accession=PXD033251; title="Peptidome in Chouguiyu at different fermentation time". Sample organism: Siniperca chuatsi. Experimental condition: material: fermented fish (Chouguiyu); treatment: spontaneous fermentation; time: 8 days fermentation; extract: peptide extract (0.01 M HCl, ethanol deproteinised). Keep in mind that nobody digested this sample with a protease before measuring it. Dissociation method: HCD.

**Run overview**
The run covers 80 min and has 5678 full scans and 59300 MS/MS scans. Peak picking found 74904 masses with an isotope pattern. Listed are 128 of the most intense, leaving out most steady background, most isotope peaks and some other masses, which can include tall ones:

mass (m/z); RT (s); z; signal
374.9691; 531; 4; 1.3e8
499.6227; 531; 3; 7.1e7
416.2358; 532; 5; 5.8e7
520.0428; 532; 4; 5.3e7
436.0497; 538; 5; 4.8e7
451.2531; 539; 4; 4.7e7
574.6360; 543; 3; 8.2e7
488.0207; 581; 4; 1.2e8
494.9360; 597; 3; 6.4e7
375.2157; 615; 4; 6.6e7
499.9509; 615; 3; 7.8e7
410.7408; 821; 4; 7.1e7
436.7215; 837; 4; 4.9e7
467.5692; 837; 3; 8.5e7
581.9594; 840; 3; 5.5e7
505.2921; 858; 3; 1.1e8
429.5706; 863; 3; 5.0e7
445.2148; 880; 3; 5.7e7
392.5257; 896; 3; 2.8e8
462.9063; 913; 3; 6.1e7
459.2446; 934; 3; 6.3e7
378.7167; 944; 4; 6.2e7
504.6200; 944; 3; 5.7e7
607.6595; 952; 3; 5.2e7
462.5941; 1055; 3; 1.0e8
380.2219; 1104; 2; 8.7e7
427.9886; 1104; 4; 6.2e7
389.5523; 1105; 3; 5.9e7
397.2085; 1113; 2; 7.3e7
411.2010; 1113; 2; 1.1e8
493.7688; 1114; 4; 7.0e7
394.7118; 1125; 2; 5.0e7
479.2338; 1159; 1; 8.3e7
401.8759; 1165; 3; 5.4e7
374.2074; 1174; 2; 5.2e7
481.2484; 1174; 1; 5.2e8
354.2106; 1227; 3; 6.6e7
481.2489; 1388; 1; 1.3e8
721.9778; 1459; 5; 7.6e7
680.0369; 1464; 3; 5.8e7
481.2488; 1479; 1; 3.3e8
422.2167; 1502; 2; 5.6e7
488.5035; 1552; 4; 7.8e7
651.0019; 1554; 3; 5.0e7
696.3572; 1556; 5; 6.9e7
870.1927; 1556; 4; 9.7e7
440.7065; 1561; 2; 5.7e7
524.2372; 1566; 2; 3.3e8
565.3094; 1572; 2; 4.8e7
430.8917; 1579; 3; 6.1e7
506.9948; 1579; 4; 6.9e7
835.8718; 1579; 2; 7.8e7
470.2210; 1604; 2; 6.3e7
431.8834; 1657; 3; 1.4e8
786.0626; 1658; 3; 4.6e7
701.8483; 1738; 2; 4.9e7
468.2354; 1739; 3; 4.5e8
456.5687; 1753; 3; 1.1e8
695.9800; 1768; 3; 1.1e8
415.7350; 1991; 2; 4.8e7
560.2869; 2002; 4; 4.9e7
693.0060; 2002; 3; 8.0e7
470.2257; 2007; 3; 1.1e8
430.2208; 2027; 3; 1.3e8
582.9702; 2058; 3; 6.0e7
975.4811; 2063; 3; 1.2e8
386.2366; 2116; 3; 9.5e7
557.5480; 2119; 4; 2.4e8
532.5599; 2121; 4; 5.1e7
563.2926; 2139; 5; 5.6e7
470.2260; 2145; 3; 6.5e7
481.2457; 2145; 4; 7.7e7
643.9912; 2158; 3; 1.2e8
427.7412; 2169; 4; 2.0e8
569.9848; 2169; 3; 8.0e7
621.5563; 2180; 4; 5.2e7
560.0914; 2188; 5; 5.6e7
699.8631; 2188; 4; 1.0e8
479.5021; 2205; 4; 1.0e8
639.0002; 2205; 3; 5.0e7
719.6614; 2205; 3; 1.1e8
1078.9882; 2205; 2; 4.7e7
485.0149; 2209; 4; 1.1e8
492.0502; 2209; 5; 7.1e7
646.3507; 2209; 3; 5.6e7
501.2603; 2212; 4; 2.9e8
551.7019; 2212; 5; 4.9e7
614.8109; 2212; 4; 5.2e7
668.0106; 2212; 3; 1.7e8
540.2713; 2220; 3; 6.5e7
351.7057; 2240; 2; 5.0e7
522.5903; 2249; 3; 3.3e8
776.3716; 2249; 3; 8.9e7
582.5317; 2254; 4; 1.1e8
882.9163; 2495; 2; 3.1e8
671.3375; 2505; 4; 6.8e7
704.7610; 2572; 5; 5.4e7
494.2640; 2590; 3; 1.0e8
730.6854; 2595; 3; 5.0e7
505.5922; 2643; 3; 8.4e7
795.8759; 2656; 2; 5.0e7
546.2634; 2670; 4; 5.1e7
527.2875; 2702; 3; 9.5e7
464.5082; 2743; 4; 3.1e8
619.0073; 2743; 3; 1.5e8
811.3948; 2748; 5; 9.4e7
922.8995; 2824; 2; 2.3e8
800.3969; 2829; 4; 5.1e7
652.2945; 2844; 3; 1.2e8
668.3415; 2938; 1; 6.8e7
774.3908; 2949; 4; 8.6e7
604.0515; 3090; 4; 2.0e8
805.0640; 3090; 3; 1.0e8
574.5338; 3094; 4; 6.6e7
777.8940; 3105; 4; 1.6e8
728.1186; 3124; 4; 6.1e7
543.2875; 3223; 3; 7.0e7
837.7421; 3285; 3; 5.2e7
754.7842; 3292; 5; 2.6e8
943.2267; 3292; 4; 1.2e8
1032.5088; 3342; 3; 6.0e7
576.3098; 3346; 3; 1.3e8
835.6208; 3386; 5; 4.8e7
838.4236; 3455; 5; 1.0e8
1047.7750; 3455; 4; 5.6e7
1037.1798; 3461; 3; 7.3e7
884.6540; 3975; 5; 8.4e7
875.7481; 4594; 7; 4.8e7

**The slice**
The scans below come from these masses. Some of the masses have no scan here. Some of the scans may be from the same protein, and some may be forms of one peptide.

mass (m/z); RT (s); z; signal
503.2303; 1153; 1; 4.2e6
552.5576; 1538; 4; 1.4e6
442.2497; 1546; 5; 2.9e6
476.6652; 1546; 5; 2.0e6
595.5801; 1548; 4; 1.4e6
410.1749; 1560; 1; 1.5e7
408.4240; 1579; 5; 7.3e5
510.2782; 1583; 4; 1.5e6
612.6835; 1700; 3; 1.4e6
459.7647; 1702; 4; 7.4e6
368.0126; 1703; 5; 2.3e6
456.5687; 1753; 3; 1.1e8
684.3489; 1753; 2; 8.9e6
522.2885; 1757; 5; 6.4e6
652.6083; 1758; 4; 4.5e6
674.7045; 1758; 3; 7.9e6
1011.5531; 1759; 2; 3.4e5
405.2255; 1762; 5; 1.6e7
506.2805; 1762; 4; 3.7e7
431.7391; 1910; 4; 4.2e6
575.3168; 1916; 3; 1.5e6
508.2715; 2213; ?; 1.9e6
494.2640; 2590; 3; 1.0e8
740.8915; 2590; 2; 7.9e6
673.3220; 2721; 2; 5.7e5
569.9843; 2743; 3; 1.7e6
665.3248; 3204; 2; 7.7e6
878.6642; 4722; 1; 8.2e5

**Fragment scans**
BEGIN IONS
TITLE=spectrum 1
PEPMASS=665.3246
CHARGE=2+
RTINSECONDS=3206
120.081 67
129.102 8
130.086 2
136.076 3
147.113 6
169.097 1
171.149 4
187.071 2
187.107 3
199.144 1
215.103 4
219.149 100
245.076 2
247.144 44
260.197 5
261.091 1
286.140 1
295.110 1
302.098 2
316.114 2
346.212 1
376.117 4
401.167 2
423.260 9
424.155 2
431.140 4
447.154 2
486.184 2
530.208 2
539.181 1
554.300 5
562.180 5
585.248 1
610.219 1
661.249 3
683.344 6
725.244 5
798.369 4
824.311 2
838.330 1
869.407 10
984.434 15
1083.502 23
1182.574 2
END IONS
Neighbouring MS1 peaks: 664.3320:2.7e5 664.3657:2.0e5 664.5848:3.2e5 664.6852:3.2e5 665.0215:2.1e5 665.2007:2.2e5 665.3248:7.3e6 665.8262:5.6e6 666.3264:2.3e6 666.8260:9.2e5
Marked peaks:
y1 147.11
y2 260.20
y3 423.26
y4 554.30
y5 683.34
y6 798.37
y7 869.41
y8 984.43
y9 1083.50
y10 1182.57
b2 247.14
b3 346.21
y1-H2O 129.10
y1-NH3 130.09
a2 219.15
VV-CO internal 171.15
DA internal 187.07
VD-CO internal 187.11
VV internal 199.14
VD internal 215.10
DE internal 245.08
EM internal 261.09
VDA internal 286.14
MY internal 295.11
DAD internal 302.10
ADE internal 316.11
DEM internal 376.12
VDAD internal 401.17
EMY internal 424.16
DADE internal 431.14
ADEM internal 447.15
DEMY internal 539.18
immonium F 120.08
immonium Y 136.08
Likeliest peptide: FVVDADEMYLK - confident
Protein: Fast skeletal muscle myosin heavy chain isoform 3 (G0YU50, Siniperca chuatsi)

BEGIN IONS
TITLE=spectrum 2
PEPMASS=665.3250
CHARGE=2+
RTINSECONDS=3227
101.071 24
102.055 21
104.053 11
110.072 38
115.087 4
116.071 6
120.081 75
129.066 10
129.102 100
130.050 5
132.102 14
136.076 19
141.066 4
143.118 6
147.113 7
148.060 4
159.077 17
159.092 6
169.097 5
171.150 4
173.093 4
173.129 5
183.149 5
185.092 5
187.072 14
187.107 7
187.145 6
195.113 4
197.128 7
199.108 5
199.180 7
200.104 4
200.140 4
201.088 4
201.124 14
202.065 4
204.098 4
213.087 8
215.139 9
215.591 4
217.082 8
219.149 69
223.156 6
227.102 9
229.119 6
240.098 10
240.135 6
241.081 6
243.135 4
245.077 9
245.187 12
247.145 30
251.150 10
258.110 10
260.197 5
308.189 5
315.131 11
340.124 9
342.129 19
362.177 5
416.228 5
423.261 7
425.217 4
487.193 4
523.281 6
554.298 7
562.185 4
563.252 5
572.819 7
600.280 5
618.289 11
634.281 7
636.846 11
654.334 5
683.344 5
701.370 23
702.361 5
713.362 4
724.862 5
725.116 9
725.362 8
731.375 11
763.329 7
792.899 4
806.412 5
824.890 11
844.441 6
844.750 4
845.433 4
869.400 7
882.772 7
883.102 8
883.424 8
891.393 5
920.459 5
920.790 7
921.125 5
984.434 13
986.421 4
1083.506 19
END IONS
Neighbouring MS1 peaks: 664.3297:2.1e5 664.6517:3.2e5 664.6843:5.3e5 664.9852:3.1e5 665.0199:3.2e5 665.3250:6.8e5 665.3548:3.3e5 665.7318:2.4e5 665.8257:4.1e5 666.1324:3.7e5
Same precursor as scan 1 and at about the same time. Recurring here: that scan's y1, y2, y3, y4, y5, y7, y8 and y9.
Marked peaks:
y1 147.11
y2 260.20
y3 423.26
y4 554.30
y5 683.34
y7 869.40
y8 984.43
y9 1083.51
b2 247.15
y1-H2O 129.10
a2 219.15
immonium E 102.06
immonium M 104.05
immonium F 120.08
immonium Y 136.08
Likeliest peptide: FVVDADEMYLK - confident
Protein: Fast skeletal muscle myosin heavy chain isoform 3 (G0YU50, Siniperca chuatsi)
Probably mixed in: KSMTDAEQEQLISDHFL/3 at m/z 664.65, with y1 132.10, y3 416.23, b5 563.25, y5 618.29, y6 731.38, b7 763.33, b8 891.39

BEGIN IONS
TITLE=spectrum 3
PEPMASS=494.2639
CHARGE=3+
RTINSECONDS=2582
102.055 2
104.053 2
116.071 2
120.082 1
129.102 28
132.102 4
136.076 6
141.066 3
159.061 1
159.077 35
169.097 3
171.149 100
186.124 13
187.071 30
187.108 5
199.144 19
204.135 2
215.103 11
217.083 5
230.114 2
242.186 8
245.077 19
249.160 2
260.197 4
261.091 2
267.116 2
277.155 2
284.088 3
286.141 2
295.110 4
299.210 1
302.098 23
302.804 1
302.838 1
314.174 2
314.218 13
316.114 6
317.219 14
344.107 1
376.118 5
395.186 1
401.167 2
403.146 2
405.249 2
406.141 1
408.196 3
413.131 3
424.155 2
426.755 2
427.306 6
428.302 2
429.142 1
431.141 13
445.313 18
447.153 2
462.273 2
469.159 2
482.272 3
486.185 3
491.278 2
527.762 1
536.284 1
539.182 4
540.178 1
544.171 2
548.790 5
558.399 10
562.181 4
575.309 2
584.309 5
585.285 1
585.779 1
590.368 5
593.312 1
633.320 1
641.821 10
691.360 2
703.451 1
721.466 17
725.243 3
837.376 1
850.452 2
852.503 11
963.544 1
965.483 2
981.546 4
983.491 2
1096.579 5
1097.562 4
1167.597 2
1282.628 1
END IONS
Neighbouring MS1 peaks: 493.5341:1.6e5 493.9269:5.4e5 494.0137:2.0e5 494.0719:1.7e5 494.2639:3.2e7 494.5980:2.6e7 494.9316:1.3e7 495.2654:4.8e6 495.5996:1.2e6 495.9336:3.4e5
Marked peaks:
y1 132.10
y2 260.20
y3 317.22
y4 445.31
y5 558.40
y6 721.47
y7 852.50
y7++ 426.76
y8 981.55
y8++ 491.28
y9 1096.58
y9++ 548.79
y10++ 584.31
y11 1282.63
y11++ 641.82
y12++ 691.36
b2 199.14
b3 314.17
y2-H2O 242.19
y3-H2O 299.21
y4-H2O 427.31
y8-H2O 963.54
y8-H2O++ 482.27
y10-H2O++ 575.31
a2 171.15
DA-CO internal 159.08
KG internal 186.12
DA internal 187.07
VD-CO internal 187.11
VD internal 215.10
DE-CO internal 217.08
DE internal 245.08
YL-CO internal 249.16
EM internal 261.09
MY-CO internal 267.12
YL internal 277.16
VDA internal 286.14
MY internal 295.11
DAD internal 302.10
KGK internal 314.22
ADE internal 316.11
DEM internal 376.12
VDAD internal 401.17
YLK internal 405.25
EMY-H2O internal 406.14
MYL internal 408.20
EMY internal 424.16
DADE internal 431.14
ADEM internal 447.15
YLKG internal 462.27
DEMY internal 539.18
immonium E 102.06
immonium M 104.05
immonium Y 136.08
Likeliest peptide: VVDADEMYLKGKL - confident
Protein: Fast skeletal muscle myosin heavy chain isoform 3 (G0YU50, Siniperca chuatsi)

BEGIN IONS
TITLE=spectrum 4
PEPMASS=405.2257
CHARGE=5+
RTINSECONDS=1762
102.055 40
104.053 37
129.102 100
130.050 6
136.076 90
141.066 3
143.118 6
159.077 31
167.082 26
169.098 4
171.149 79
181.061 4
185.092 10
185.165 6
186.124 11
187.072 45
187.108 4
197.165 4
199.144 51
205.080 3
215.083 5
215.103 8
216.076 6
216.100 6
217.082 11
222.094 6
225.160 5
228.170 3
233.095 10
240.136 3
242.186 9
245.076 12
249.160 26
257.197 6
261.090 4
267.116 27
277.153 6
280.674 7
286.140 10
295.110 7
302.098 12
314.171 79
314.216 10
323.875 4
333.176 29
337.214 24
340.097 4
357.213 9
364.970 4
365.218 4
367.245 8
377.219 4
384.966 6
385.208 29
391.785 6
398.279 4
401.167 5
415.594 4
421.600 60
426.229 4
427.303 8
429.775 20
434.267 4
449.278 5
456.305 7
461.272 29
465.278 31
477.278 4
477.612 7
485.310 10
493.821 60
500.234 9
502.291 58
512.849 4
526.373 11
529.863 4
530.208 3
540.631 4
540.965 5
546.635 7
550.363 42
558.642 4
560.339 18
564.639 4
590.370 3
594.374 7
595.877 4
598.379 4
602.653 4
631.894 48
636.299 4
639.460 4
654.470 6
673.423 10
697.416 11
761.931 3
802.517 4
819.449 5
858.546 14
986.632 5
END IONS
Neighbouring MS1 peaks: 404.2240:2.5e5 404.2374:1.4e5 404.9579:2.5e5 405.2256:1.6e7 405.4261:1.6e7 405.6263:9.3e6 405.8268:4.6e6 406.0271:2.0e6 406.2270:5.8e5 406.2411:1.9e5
Relative to scan 3, this peptide measures about 541.32 Da heavier. The peaks in common include that scan's b2 and b3. Shifted by that mass, divided by the ion's charge: scan 3's y1 to 673.42 (y6 here), y3 to 858.55 (y8 here), y4 to 986.63 (y9 here), y7++ to 697.42 (y12++ here), y8++ to 761.93 (y13++ here).
Marked peaks:
y2 205.08
y3 333.18
y4 461.27
y5 560.34
y5++ 280.67
y6 673.42
y6++ 337.21
y8 858.55
y8++ 429.78
y9 986.63
y9++ 493.82
y10++ 550.36
y10+++ 367.25
y11++ 631.89
y11+++ 421.60
y12++ 697.42
y12+++ 465.28
y13++ 761.93
y14++ 819.45
y14+++ 546.64
b2 199.14
b3 314.17
b4 385.21
b5 500.23
y2-H2O 187.07
y9-NH3++ 485.31
a2 171.15
a4 357.21
KG internal 186.12
VD-CO internal 187.11
VD internal 215.10
DE-CO internal 217.08
VK internal 228.17
EM-CO internal 233.10
LK internal 242.19
DE internal 245.08
YL-CO internal 249.16
KK internal 257.20
EM internal 261.09
MY-CO internal 267.12
YL internal 277.15
VDA internal 286.14
MY internal 295.11
DAD internal 302.10
KGK internal 314.22
VDAD internal 401.17
LKGK internal 427.30
immonium E 102.06
immonium M 104.05
immonium Y 136.08
Likeliest peptide: VVDADEMYLKGKLVKKEG - confident
Protein: Fast skeletal muscle myosin heavy chain isoform 3 (G0YU50, Siniperca chuatsi)

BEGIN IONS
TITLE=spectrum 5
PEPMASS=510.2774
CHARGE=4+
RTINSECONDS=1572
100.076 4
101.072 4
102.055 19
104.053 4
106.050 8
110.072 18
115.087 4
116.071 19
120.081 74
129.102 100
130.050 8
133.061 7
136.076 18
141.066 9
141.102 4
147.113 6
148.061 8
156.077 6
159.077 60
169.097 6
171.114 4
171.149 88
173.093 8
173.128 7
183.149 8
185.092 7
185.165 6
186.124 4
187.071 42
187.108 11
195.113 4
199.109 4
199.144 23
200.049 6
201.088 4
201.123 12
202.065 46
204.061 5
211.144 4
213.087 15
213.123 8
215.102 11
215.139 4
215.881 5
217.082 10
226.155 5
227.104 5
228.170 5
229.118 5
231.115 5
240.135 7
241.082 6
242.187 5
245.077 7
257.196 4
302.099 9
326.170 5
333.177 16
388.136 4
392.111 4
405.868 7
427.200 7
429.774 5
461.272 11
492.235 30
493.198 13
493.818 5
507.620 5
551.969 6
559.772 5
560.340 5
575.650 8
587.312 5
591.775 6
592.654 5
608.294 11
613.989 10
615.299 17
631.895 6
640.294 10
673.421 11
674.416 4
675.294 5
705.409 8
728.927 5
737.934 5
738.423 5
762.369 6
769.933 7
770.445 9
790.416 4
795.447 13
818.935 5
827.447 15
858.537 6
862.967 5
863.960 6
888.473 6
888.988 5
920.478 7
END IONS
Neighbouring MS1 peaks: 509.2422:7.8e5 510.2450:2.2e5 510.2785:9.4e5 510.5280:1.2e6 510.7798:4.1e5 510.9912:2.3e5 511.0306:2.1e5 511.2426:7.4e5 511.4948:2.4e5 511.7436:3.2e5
Relative to scan 4, this peptide measures about 15.99 Da heavier. Recurring here: that scan's y3, y4, y5, y6, y8, y8++, y9++ and y11++. Moved by the same mass, divided by the ion's charge: scan 4's y12++ to 705.41, y13++ to 769.93, y14++ to 827.45, y14+++ to 551.97.
Marked peaks:
y3 333.18
y4 461.27
y5 560.34
y6 673.42
y8 858.54
y8++ 429.77
y9++ 493.82
y11++ 631.90
y12++ 705.41
y13++ 769.93
y14++ 827.45
y14+++ 551.97
y15++ 862.97
y15+++ 575.65
y16++ 920.48
y16+++ 613.99
b2 199.14
y2-H2O 187.07
y13-CH4SO++ 737.93
y14-CH4SO++ 795.45
y14-NH3++ 818.94
a2 171.15
DAD internal 302.10
DEM[+15.9949] internal 392.11
immonium E 102.06
immonium M 104.05
immonium Y 136.08
Likeliest peptide: VVDADEM[+15.9949]YLKGKLVKKEG - confident
Protein: Fast skeletal muscle myosin heavy chain isoform 3 (G0YU50, Siniperca chuatsi)

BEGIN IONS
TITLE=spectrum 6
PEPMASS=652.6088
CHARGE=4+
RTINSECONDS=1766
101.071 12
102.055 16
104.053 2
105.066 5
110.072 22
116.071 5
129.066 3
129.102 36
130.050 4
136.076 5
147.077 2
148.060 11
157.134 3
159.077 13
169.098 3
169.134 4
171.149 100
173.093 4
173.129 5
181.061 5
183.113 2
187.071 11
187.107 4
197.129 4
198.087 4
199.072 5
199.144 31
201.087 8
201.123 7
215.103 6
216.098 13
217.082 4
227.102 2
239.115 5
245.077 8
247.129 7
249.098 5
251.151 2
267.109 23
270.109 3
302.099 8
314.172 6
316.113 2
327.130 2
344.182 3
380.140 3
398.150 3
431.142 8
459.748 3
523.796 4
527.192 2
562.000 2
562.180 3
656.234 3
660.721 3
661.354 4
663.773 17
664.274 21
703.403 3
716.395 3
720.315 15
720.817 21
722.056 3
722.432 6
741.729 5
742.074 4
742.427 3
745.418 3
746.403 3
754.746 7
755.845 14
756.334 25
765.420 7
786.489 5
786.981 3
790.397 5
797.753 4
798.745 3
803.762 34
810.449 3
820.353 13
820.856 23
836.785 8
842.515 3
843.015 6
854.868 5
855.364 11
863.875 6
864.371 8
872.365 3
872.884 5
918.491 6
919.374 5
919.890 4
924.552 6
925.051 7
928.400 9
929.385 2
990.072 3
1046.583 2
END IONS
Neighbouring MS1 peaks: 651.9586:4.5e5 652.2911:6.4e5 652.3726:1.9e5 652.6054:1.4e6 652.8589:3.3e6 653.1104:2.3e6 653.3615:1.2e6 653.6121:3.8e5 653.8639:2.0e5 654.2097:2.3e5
Against scan 4, this peptide measures about 585.31 Da heavier. Shared peaks include scan 4's b2 and b3. Shifted by that mass, divided by the ion's charge: that scan's y2 to 790.40 (y8 here), y3 to 918.49 (y9 here), y4 to 1046.58 (y10 here), y8++ to 722.43 (y14++ here), y10++ to 843.02 (y16++ here).
Marked peaks:
y1 148.06
y2 247.13
y7 661.35
y8 790.40
y9 918.49
y9++ 459.75
y10 1046.58
y10++ 523.80
y14++ 722.43
y16++ 843.02
y17++ 924.55
y18++ 990.07
y19+++ 703.40
y21+++ 765.42
y22+++ 803.76
y23+++ 836.79
b2 199.14
b3 314.17
y1-H2O 130.05
a2 171.15
DAD internal 302.10
ADE internal 316.11
DADE internal 431.14
immonium E 102.06
immonium M 104.05
immonium Y 136.08
y17++ iso1 925.05
Likeliest peptide: VVDADEMYLKGKLVKKEGGKATVE - confident
Protein: Fast skeletal muscle myosin heavy chain isoform 3 (G0YU50, Siniperca chuatsi)

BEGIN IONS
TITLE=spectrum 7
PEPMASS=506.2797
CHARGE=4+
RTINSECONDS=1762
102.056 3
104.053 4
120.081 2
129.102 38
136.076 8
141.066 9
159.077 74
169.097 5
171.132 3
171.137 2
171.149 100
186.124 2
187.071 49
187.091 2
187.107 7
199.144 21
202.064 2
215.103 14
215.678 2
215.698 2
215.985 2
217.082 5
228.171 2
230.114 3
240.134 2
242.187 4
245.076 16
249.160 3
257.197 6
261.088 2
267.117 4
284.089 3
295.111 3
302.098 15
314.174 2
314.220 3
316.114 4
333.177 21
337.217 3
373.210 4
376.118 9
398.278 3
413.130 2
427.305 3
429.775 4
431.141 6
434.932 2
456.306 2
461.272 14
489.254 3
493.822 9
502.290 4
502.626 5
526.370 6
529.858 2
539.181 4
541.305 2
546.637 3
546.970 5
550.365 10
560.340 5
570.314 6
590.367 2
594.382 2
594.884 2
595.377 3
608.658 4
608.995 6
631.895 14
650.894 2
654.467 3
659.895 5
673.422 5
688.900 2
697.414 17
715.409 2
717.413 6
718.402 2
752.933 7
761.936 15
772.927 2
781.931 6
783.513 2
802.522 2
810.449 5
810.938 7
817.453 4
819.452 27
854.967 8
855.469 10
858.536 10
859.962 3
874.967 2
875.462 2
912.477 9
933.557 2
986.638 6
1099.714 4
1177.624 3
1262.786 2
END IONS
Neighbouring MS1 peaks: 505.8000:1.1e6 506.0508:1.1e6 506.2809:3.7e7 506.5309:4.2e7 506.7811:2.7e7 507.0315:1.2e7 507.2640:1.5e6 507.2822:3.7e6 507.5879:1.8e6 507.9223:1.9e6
Same neutral mass as scan 4, in a different charge state and at about the same time. Recurring here: that scan's y9, y9++, y10++, y11++, y12++, y13++, y14++ and y14+++.
Marked peaks:
y3 333.18
y4 461.27
y5 560.34
y6 673.42
y6++ 337.22
y8 858.54
y8++ 429.78
y9 986.64
y9++ 493.82
y10 1099.71
y10++ 550.37
y11 1262.79
y11++ 631.90
y12++ 697.41
y13++ 761.94
y14++ 819.45
y14+++ 546.64
y15++ 854.97
y15+++ 570.31
y16++ 912.48
y16+++ 608.66
b2 199.14
b3 314.17
y2-H2O 187.07
y7-H2O 783.51
y12-NH3++ 688.90
y13-H2O++ 752.93
y14-H2O++ 810.45
y14-NH3++ 810.94
a2 171.15
KG internal 186.12
VD-CO internal 187.11
VD internal 215.10
DE-CO internal 217.08
VK internal 228.17
LK internal 242.19
DE internal 245.08
KK internal 257.20
EM internal 261.09
MY-CO internal 267.12
MY internal 295.11
DAD internal 302.10
KGK internal 314.22
ADE internal 316.11
DEM internal 376.12
GKLV internal 398.28
LKGK internal 427.31
DADE internal 431.14
DEMY internal 539.18
immonium E 102.06
immonium M 104.05
immonium Y 136.08
y14+++ iso1 546.97
y16+++ iso1 609.00
y15++ iso1 855.47
Likeliest peptide: VVDADEMYLKGKLVKKEG - confident
Protein: Fast skeletal muscle myosin heavy chain isoform 3 (G0YU50, Siniperca chuatsi)

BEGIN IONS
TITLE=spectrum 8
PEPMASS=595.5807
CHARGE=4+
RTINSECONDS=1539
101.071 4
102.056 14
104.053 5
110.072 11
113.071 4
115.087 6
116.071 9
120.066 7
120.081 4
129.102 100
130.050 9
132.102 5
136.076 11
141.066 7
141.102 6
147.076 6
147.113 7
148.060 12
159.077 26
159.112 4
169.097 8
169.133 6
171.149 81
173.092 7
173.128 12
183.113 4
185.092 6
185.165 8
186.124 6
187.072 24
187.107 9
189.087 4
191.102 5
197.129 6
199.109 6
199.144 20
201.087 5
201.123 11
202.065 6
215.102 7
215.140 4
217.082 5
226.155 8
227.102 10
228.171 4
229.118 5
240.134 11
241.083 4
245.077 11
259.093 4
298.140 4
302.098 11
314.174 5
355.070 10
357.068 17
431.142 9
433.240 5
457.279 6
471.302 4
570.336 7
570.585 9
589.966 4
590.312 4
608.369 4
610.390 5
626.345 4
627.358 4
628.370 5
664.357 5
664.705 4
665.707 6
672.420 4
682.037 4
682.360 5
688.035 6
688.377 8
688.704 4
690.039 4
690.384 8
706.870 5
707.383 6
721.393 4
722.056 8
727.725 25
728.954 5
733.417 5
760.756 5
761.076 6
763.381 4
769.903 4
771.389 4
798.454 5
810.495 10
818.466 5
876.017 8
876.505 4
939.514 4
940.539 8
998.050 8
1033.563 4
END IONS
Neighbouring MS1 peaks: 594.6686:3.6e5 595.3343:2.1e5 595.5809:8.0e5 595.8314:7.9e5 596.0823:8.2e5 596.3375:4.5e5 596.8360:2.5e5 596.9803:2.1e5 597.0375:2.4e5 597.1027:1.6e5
Compared with scan 6, the neutral mass is about 228.11 Da lighter. Recurring here: that scan's b2 and b3. Shifted by that mass, divided by the ion's charge: scan 6's y7 to 433.24 (y5 here), y9 to 690.38 (y7 here), y10 to 818.47 (y8 here), y14++ to 608.37 (y12++ here), y16++ to 728.95 (y14++ here).
Marked peaks:
y1 120.07
y2 191.10
y5 433.24
y7 690.38
y8 818.47
y12++ 608.37
y13++ 672.42
y14++ 728.95
y15++ 810.50
y16++ 876.02
y17++ 940.54
y17+++ 627.36
y18++ 998.05
y18+++ 665.71
y19++ 1033.56
y20+++ 727.73
y21+++ 760.76
b2 199.14
b3 314.17
y1-H2O 102.06
y2-H2O 173.09
a2 171.15
DAD internal 302.10
DADE internal 431.14
immonium M 104.05
immonium Y 136.08
Likeliest peptide: VVDADEMYLKGKLVKKEGGKAT - confident
Protein: Fast skeletal muscle myosin heavy chain isoform 3 (G0YU50, Siniperca chuatsi)

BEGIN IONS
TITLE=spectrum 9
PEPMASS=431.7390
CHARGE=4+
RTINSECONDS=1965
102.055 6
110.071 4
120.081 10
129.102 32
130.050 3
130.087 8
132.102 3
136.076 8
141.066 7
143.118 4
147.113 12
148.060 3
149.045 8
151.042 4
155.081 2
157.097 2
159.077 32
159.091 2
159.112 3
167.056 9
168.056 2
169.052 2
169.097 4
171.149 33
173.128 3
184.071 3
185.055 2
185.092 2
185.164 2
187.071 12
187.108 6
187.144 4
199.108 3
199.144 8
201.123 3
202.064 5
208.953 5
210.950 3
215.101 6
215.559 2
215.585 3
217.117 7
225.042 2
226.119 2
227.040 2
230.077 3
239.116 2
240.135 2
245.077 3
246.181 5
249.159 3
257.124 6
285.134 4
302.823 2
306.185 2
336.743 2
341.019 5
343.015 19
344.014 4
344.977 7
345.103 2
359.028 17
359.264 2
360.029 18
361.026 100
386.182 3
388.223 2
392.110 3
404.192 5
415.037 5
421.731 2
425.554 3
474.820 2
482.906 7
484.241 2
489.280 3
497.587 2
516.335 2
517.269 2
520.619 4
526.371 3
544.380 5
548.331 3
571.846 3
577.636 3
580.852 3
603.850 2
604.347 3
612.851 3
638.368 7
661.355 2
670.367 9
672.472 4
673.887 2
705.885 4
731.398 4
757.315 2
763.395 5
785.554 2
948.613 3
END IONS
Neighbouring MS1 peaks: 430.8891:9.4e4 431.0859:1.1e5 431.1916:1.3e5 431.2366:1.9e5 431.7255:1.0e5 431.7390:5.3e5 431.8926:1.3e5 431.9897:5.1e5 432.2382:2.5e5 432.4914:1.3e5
Against scan 5, this peptide measures about 314.15 Da lighter. Shared peaks include scan 5's b2. Shifted by that mass, divided by the ion's charge: scan 5's y5 to 246.18 (y2 here), y6 to 359.26 (y3 here), y8 to 544.38 (y5 here), y9++ to 336.74 (y6++ here), y11++ to 474.82 (y8++ here).
Marked peaks:
y1 147.11
y2 246.18
y3 359.26
y5 544.38
y6 672.47
y6++ 336.74
y7 785.55
y8 948.61
y8++ 474.82
y9++ 548.33
y10++ 612.85
y11++ 670.37
y12++ 705.89
y13++ 763.40
b2 199.14
y1-H2O 129.10
y1-NH3 130.09
y9-CH4SO++ 516.34
y10-CH4SO++ 580.85
y10-H2O++ 603.85
y10-NH3++ 604.35
y11-CH4SO++ 638.37
y11-H2O++ 661.36
y12-CH4SO++ 673.89
y13-CH4SO++ 731.40
a2 171.15
DEM[+15.9949] internal 392.11
immonium E 102.06
immonium Y 136.08
Likeliest peptide: VVDADEM[+15.9949]YLKGKLVK - confident
Protein: Fast skeletal muscle myosin heavy chain isoform 3 (G0YU50, Siniperca chuatsi)

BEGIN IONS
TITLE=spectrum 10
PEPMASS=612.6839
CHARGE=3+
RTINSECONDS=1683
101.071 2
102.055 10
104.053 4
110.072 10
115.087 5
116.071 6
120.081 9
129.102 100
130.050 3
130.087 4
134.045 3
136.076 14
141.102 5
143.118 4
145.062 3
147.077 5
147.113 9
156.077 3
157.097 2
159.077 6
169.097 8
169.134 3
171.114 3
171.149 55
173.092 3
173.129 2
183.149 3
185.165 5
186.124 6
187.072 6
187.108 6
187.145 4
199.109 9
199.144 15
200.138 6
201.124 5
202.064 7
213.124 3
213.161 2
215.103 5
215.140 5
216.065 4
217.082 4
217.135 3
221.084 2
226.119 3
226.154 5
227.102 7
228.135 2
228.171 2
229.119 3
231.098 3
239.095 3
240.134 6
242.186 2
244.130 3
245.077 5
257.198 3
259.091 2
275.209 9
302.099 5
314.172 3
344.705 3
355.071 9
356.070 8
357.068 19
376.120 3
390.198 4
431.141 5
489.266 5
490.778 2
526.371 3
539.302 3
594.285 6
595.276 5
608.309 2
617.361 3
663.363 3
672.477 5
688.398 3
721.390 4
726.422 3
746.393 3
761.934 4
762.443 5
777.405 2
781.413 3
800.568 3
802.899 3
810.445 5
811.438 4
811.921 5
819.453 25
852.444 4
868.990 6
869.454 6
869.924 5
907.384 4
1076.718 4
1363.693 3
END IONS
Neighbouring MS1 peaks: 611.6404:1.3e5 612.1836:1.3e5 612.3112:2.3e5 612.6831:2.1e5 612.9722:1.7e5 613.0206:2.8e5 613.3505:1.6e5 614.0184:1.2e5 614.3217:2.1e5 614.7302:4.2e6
Compared with scan 7, this peptide measures about 186.06 Da lighter. Recurring here: scan 7's b2 and b3. Moved by the same mass: scan 7's y3 to 147.11 (y1 here), y4 to 275.21 (y2 here), y8 to 672.48 (y6 here), y9 to 800.57 (y7 here), y11 to 1076.72 (y9 here).
Marked peaks:
y1 147.11
y2 275.21
y6 672.48
y7 800.57
y9 1076.72
y12++ 726.42
y13++ 761.93
y14++ 819.45
y15++ 868.99
b2 199.14
b3 314.17
b14++ 781.41
y1-H2O 129.10
y1-NH3 130.09
y2-H2O 257.20
y14-H2O++ 810.45
a2 171.15
DAD internal 302.10
DEM internal 376.12
DADE internal 431.14
immonium E 102.06
immonium M 104.05
immonium Y 136.08
y13++ iso1 762.44
Likeliest peptide: VVDADEMYLKGKLVKK - confident
Protein: Fast skeletal muscle myosin heavy chain isoform 3 (G0YU50, Siniperca chuatsi)

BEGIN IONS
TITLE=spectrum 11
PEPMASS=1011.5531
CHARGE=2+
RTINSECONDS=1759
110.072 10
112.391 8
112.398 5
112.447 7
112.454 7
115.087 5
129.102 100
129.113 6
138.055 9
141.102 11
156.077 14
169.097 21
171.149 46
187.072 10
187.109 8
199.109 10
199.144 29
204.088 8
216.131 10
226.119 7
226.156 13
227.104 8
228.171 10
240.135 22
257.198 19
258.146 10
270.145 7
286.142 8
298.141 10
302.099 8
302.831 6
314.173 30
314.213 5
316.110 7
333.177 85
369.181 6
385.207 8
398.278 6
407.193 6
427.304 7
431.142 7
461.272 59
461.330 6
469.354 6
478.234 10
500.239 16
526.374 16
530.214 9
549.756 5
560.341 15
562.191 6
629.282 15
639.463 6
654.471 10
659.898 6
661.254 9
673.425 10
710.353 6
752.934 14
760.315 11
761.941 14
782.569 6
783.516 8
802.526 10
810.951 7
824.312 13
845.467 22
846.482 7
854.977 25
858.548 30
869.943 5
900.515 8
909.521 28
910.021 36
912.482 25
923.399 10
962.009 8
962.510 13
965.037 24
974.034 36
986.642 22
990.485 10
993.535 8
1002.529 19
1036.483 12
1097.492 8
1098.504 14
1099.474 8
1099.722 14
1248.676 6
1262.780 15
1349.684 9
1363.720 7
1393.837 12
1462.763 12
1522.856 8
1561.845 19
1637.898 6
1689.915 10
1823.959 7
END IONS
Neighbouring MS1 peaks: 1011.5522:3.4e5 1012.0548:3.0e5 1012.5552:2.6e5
Same neutral mass as scan 4, at another charge and at about the same time. Shared peaks include that scan's b5, y3, y4, y5, y6, y8, y9 and y13++.
Marked peaks:
y3 333.18
y4 461.27
y5 560.34
y6 673.43
y8 858.55
y9 986.64
y10 1099.72
y11 1262.78
y12 1393.84
y13 1522.86
y13++ 761.94
y14 1637.90
y15++ 854.98
y16 1823.96
y16++ 912.48
y17++ 962.01
b2 199.14
b3 314.17
b4 385.21
b5 500.24
b6 629.28
b7 760.32
b8 923.40
b9 1036.48
b12 1349.68
b13 1462.76
b14 1561.85
b15 1689.92
b15++ 845.47
b16++ 909.52
b17++ 974.03
y2-H2O 187.07
y7-H2O 783.52
y13-H2O++ 752.93
y14-NH3++ 810.95
b16-H2O++ 900.52
b17-H2O++ 965.04
a2 171.15
precursor-H2O++ 1002.53
VK internal 228.17
KE-H2O internal 240.14
KK internal 257.20
KE internal 258.15
VDA internal 286.14
DAD internal 302.10
GKLV internal 398.28
LKGK internal 427.30
DADE internal 431.14
KLVK internal 469.35
b16++ iso1 910.02
y17++ iso1 962.51
Likeliest peptide: VVDADEMYLKGKLVKKEG - confident
Protein: Fast skeletal muscle myosin heavy chain isoform 3 (G0YU50, Siniperca chuatsi)

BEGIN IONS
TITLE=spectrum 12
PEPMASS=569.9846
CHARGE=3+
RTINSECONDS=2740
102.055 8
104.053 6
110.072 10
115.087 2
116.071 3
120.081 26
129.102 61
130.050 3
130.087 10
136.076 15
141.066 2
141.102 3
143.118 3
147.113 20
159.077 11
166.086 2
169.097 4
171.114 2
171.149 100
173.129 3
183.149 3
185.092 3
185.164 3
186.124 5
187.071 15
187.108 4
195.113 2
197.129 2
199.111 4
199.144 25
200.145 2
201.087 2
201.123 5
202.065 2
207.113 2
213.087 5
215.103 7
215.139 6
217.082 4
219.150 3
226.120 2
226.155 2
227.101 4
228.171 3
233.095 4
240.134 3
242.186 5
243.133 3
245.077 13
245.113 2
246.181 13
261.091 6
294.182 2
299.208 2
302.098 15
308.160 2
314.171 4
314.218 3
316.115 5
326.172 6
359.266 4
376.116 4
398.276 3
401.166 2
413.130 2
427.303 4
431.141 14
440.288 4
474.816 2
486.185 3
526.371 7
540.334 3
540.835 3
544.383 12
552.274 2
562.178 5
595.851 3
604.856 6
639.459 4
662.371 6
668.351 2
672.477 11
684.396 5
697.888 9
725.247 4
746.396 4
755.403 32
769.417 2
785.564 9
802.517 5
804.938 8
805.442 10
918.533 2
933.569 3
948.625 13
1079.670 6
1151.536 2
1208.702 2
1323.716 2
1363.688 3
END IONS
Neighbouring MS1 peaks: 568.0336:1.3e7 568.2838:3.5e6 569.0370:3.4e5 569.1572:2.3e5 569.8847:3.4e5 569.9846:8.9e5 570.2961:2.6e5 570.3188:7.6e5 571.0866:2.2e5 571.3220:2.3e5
Compared with scan 9, the neutral mass is about 15.99 Da lighter. Recurring here: scan 9's y1, y2, y3, y5, y6, y7, y8 and y8++. Moved by the same mass, divided by the ion's charge: scan 9's y9++ to 540.33, y10++ to 604.86, y11++ to 662.37, y12++ to 697.89, y13++ to 755.40.
Marked peaks:
y1 147.11
y2 246.18
y3 359.27
y5 544.38
y6 672.48
y7 785.56
y8 948.63
y8++ 474.82
y9 1079.67
y9++ 540.33
y10 1208.70
y10++ 604.86
y11++ 662.37
y12++ 697.89
y13++ 755.40
y14++ 804.94
b2 199.14
b3 314.17
y1-H2O 129.10
y1-NH3 130.09
y2-H2O 228.17
y10-H2O++ 595.85
y13-H2O++ 746.40
a2 171.15
DA-CO internal 159.08
KG internal 186.12
DA internal 187.07
VD-CO internal 187.11
VD internal 215.10
DE-CO internal 217.08
EM-CO internal 233.10
LK internal 242.19
DE internal 245.08
EM internal 261.09
LKG internal 299.21
DAD internal 302.10
KGK internal 314.22
ADE internal 316.12
DEM internal 376.12
GKLV internal 398.28
VDAD internal 401.17
LKGK internal 427.30
DADE internal 431.14
immonium E 102.06
immonium M 104.05
immonium Y 136.08
b2 iso1 200.15
y9++ iso1 540.84
y14++ iso1 805.44
Likeliest peptide: VVDADEMYLKGKLVK - confident
Protein: Fast skeletal muscle myosin heavy chain isoform 3 (G0YU50, Siniperca chuatsi)

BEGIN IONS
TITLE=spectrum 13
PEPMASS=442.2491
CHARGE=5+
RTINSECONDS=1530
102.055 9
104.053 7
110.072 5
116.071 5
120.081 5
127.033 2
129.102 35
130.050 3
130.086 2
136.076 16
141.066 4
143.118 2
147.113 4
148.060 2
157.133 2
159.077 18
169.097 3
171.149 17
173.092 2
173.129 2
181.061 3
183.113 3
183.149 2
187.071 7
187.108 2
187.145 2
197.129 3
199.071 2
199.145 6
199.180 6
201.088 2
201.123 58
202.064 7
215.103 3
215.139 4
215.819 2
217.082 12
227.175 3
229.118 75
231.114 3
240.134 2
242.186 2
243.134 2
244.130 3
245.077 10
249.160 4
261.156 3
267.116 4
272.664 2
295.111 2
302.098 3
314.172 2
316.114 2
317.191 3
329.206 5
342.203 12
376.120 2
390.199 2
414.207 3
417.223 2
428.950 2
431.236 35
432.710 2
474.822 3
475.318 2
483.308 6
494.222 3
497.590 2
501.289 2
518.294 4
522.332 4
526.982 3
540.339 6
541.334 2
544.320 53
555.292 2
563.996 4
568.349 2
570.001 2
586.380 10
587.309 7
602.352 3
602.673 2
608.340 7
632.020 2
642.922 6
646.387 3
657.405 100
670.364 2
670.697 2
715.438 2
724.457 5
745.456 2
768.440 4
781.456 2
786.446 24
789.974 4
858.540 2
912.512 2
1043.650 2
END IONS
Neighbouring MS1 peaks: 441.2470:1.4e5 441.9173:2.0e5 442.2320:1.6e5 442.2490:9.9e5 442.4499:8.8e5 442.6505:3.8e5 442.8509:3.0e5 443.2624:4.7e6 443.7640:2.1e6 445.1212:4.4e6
Relative to scan 8, the neutral mass is about 172.08 Da lighter. Shared peaks include that scan's b2 and b3. Moved by the same mass, divided by the ion's charge: scan 8's y5 to 261.16 (y3 here), y7 to 518.29 (y5 here), y8 to 646.39 (y6 here), y12++ to 522.33 (y10++ here), y13++ to 586.38 (y11++ here).
Marked peaks:
y1 147.11
y3 261.16
y4 390.20
y5 518.29
y6 646.39
y7 745.46
y7+++ 249.16
y8 858.54
y10 1043.65
y10++ 522.33
y11++ 586.38
y12++ 642.92
y12+++ 428.95
y13++ 724.46
y13+++ 483.31
y14++ 789.97
y14+++ 526.98
y15+++ 570.00
y16+++ 608.34
y17+++ 632.02
y18+++ 670.36
b2 199.15
b3 314.17
y1-H2O 129.10
y1-NH3 130.09
y2-NH3 187.11
y3-NH3 244.13
y14-NH3++ 781.46
a2 171.15
immonium E 102.06
immonium M 104.05
immonium Y 136.08
y18+++ iso1 670.70
Likeliest peptide: VVDADEMYLKGKLVKKEGGK - confident
Protein: Fast skeletal muscle myosin heavy chain isoform 3 (G0YU50, Siniperca chuatsi)

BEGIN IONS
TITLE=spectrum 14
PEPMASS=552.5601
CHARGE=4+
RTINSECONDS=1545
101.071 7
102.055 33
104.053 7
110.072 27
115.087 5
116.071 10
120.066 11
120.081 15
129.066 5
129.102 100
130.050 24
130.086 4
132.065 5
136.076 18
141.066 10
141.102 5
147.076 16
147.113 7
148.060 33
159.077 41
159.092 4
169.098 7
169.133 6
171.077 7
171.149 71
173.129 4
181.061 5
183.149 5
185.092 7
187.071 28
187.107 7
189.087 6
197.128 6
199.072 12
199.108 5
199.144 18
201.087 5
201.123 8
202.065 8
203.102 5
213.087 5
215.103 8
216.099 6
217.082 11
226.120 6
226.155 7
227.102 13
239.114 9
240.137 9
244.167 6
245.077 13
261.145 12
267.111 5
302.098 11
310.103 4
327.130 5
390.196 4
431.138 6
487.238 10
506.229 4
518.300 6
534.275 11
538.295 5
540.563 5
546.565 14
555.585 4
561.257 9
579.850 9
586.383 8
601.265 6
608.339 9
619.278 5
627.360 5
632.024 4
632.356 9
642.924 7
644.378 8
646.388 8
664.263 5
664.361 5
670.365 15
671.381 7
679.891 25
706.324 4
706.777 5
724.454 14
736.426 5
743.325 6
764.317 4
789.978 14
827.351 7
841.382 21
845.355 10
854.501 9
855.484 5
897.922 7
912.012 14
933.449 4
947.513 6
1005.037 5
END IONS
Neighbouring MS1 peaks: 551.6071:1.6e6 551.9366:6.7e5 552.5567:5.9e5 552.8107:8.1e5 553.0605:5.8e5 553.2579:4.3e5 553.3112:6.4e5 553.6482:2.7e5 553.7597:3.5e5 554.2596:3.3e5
The same neutral mass as scan 13, in a different charge state and at about the same time. Shared peaks include scan 13's y6, y11++, y12++, y13++, y14++, y16+++, y17+++ and y18+++.
Marked peaks:
y1 147.11
y4 390.20
y5 518.30
y6 646.39
y11++ 586.38
y12++ 642.92
y13++ 724.45
y14++ 789.98
y15++ 854.50
y16++ 912.01
y16+++ 608.34
y17++ 947.51
y17+++ 632.02
y18++ 1005.04
y18+++ 670.37
b2 199.14
y1-H2O 129.10
y1-NH3 130.09
y2-NH3 187.11
a2 171.15
DAD internal 302.10
DADE internal 431.14
immonium E 102.06
immonium M 104.05
immonium Y 136.08
y17+++ iso1 632.36
Likeliest peptide: VVDADEMYLKGKLVKKEGGK - confident
Protein: Fast skeletal muscle myosin heavy chain isoform 3 (G0YU50, Siniperca chuatsi)

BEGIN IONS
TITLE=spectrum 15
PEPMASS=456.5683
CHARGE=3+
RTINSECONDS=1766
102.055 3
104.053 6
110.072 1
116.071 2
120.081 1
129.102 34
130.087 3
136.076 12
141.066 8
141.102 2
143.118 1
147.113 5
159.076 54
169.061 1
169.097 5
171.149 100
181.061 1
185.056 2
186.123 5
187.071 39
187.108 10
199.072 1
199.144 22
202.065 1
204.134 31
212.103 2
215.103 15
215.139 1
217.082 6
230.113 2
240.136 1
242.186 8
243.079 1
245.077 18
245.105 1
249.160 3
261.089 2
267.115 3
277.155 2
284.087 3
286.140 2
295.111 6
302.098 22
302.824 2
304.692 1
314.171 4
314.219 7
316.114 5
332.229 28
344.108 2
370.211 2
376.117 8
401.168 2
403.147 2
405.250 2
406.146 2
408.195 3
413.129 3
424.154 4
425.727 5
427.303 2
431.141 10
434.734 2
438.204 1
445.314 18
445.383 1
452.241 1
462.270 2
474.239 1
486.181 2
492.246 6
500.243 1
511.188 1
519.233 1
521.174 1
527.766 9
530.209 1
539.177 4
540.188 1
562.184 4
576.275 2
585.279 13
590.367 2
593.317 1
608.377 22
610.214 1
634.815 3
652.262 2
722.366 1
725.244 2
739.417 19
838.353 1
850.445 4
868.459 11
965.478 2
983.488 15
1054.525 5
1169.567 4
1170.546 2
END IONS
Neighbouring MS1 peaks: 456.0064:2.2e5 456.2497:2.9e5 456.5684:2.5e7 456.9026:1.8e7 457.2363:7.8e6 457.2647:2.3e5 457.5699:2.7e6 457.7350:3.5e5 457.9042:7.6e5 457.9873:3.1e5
Compared with scan 3, this peptide measures about 113.09 Da lighter. The peaks in common include scan 3's b2 and b3. Shifted by that mass: scan 3's y2 to 147.11 (y1 here), y3 to 204.13 (y2 here), y4 to 332.23 (y3 here), y5 to 445.31 (y4 here), y6 to 608.38 (y5 here).
Marked peaks:
y1 147.11
y2 204.13
y3 332.23
y4 445.31
y5 608.38
y5++ 304.69
y6 739.42
y6++ 370.21
y7 868.46
y7++ 434.73
y8 983.49
y8++ 492.25
y9 1054.53
y9++ 527.77
y10++ 585.28
y11++ 634.82
b2 199.14
b3 314.17
y1-H2O 129.10
y1-NH3 130.09
y2-H2O 186.12
y2-NH3 187.11
y3-H2O 314.22
y4-H2O 427.30
y7-H2O 850.45
y7-H2O++ 425.73
y8-H2O 965.48
y10-H2O++ 576.28
a2 171.15
DA-CO internal 159.08
DA internal 187.07
VD internal 215.10
DE-CO internal 217.08
LK internal 242.19
EM-H2O internal 243.08
DE internal 245.08
YL-CO internal 249.16
EM internal 261.09
MY-CO internal 267.12
YL internal 277.16
VDA internal 286.14
MY internal 295.11
DAD internal 302.10
ADE internal 316.11
DEM internal 376.12
VDAD internal 401.17
YLK internal 405.25
EMY-H2O internal 406.15
MYL internal 408.20
EMY internal 424.15
DADE internal 431.14
YLKG internal 462.27
DEMY internal 539.18
immonium E 102.06
immonium M 104.05
immonium Y 136.08
Likeliest peptide: VVDADEMYLKGK - confident
Protein: Fast skeletal muscle myosin heavy chain isoform 3 (G0YU50, Siniperca chuatsi)

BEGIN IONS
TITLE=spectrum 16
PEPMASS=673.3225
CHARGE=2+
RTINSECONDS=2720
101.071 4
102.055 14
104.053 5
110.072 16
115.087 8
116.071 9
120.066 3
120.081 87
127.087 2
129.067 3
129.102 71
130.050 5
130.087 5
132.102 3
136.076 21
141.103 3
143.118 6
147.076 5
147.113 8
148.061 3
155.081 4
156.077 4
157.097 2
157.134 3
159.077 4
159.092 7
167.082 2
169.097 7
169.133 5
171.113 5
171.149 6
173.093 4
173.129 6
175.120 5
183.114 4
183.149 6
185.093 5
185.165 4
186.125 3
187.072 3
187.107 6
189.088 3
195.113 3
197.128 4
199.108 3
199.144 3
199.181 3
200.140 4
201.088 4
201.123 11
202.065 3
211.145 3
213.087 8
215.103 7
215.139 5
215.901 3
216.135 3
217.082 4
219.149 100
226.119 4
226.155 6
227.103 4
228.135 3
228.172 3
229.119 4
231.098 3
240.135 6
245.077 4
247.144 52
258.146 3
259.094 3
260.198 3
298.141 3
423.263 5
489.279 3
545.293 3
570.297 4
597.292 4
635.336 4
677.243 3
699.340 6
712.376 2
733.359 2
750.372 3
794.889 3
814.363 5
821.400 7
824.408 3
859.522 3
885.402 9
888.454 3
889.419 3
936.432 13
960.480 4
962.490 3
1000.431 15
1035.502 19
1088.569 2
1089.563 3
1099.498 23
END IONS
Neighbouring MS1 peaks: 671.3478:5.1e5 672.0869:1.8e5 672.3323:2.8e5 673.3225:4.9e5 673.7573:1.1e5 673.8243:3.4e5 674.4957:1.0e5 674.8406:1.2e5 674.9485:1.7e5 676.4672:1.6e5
Relative to scan 2, this peptide measures about 15.99 Da heavier. Shared peaks include that scan's b2, y1, y2 and y3. Shifted by that mass: scan 2's y4 to 570.30, y5 to 699.34, y7 to 885.40, y8 to 1000.43, y9 to 1099.50.
Marked peaks:
y1 147.11
y2 260.20
y3 423.26
y4 570.30
y5 699.34
y6 814.36
y7 885.40
y8 1000.43
y9 1099.50
b2 247.14
y1-H2O 129.10
y1-NH3 130.09
y5-CH4SO 635.34
y6-CH4SO 750.37
y7-CH4SO 821.40
y8-CH4SO 936.43
y9-CH4SO 1035.50
a2 219.15
DA-CO internal 159.08
VV-CO internal 171.15
DA internal 187.07
VD-CO internal 187.11
VV internal 199.14
VD internal 215.10
DE-CO internal 217.08
DE internal 245.08
immonium E 102.06
immonium M 104.05
immonium F 120.08
immonium Y 136.08
Likeliest peptide: FVVDADEM[+15.9949]YLK - confident
Protein: Fast skeletal muscle myosin heavy chain isoform 3 (G0YU50, Siniperca chuatsi)

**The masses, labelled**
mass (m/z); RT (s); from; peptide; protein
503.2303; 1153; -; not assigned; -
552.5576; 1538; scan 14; VVDADEMYLKGKLVKKEGGK; Fast skeletal muscle myosin heavy chain isoform 3 (G0YU50)
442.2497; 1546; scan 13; VVDADEMYLKGKLVKKEGGK; Fast skeletal muscle myosin heavy chain isoform 3 (G0YU50)
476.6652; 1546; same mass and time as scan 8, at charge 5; VVDADEMYLKGKLVKKEGGKAT; Fast skeletal muscle myosin heavy chain isoform 3 (G0YU50)
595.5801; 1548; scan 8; VVDADEMYLKGKLVKKEGGKAT; Fast skeletal muscle myosin heavy chain isoform 3 (G0YU50)
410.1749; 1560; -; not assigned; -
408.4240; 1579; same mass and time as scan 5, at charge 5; VVDADEM[+15.9949]YLKGKLVKKEG; Fast skeletal muscle myosin heavy chain isoform 3 (G0YU50)
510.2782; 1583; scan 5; VVDADEM[+15.9949]YLKGKLVKKEG; Fast skeletal muscle myosin heavy chain isoform 3 (G0YU50)
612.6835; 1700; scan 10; VVDADEMYLKGKLVKK; Fast skeletal muscle myosin heavy chain isoform 3 (G0YU50)
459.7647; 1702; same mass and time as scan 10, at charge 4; VVDADEMYLKGKLVKK; Fast skeletal muscle myosin heavy chain isoform 3 (G0YU50)
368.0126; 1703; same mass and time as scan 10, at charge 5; VVDADEMYLKGKLVKK; Fast skeletal muscle myosin heavy chain isoform 3 (G0YU50)
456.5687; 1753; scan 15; VVDADEMYLKGK; Fast skeletal muscle myosin heavy chain isoform 3 (G0YU50)
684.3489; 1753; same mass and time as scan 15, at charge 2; VVDADEMYLKGK; Fast skeletal muscle myosin heavy chain isoform 3 (G0YU50)
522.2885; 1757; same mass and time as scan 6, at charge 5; VVDADEMYLKGKLVKKEGGKATVE; Fast skeletal muscle myosin heavy chain isoform 3 (G0YU50)
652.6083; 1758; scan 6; VVDADEMYLKGKLVKKEGGKATVE; Fast skeletal muscle myosin heavy chain isoform 3 (G0YU50)
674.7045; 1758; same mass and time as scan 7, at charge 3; VVDADEMYLKGKLVKKEG; Fast skeletal muscle myosin heavy chain isoform 3 (G0YU50)
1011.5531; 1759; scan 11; VVDADEMYLKGKLVKKEG; Fast skeletal muscle myosin heavy chain isoform 3 (G0YU50)
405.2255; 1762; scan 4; VVDADEMYLKGKLVKKEG; Fast skeletal muscle myosin heavy chain isoform 3 (G0YU50)
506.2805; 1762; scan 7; VVDADEMYLKGKLVKKEG; Fast skeletal muscle myosin heavy chain isoform 3 (G0YU50)
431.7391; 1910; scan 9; VVDADEM[+15.9949]YLKGKLVK; Fast skeletal muscle myosin heavy chain isoform 3 (G0YU50)
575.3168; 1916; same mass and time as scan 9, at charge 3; VVDADEM[+15.9949]YLKGKLVK; Fast skeletal muscle myosin heavy chain isoform 3 (G0YU50)
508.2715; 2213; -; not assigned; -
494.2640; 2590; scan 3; VVDADEMYLKGKL; Fast skeletal muscle myosin heavy chain isoform 3 (G0YU50)
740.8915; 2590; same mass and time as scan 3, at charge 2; VVDADEMYLKGKL; Fast skeletal muscle myosin heavy chain isoform 3 (G0YU50)
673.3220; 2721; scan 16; FVVDADEM[+15.9949]YLK; Fast skeletal muscle myosin heavy chain isoform 3 (G0YU50)
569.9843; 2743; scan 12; VVDADEMYLKGKLVK; Fast skeletal muscle myosin heavy chain isoform 3 (G0YU50)
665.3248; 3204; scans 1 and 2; FVVDADEMYLK; Fast skeletal muscle myosin heavy chain isoform 3 (G0YU50)
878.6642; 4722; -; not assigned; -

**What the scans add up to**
- Scans 1, 2, 3, 4, 5, 6, 7, 8, 9, 10, 11, 12, 13, 14, 15 and 16: 9 peptides of Fast skeletal muscle myosin heavy chain isoform 3 (G0YU50, Siniperca chuatsi). These scans cover residues 39-63 of its 1937 residues.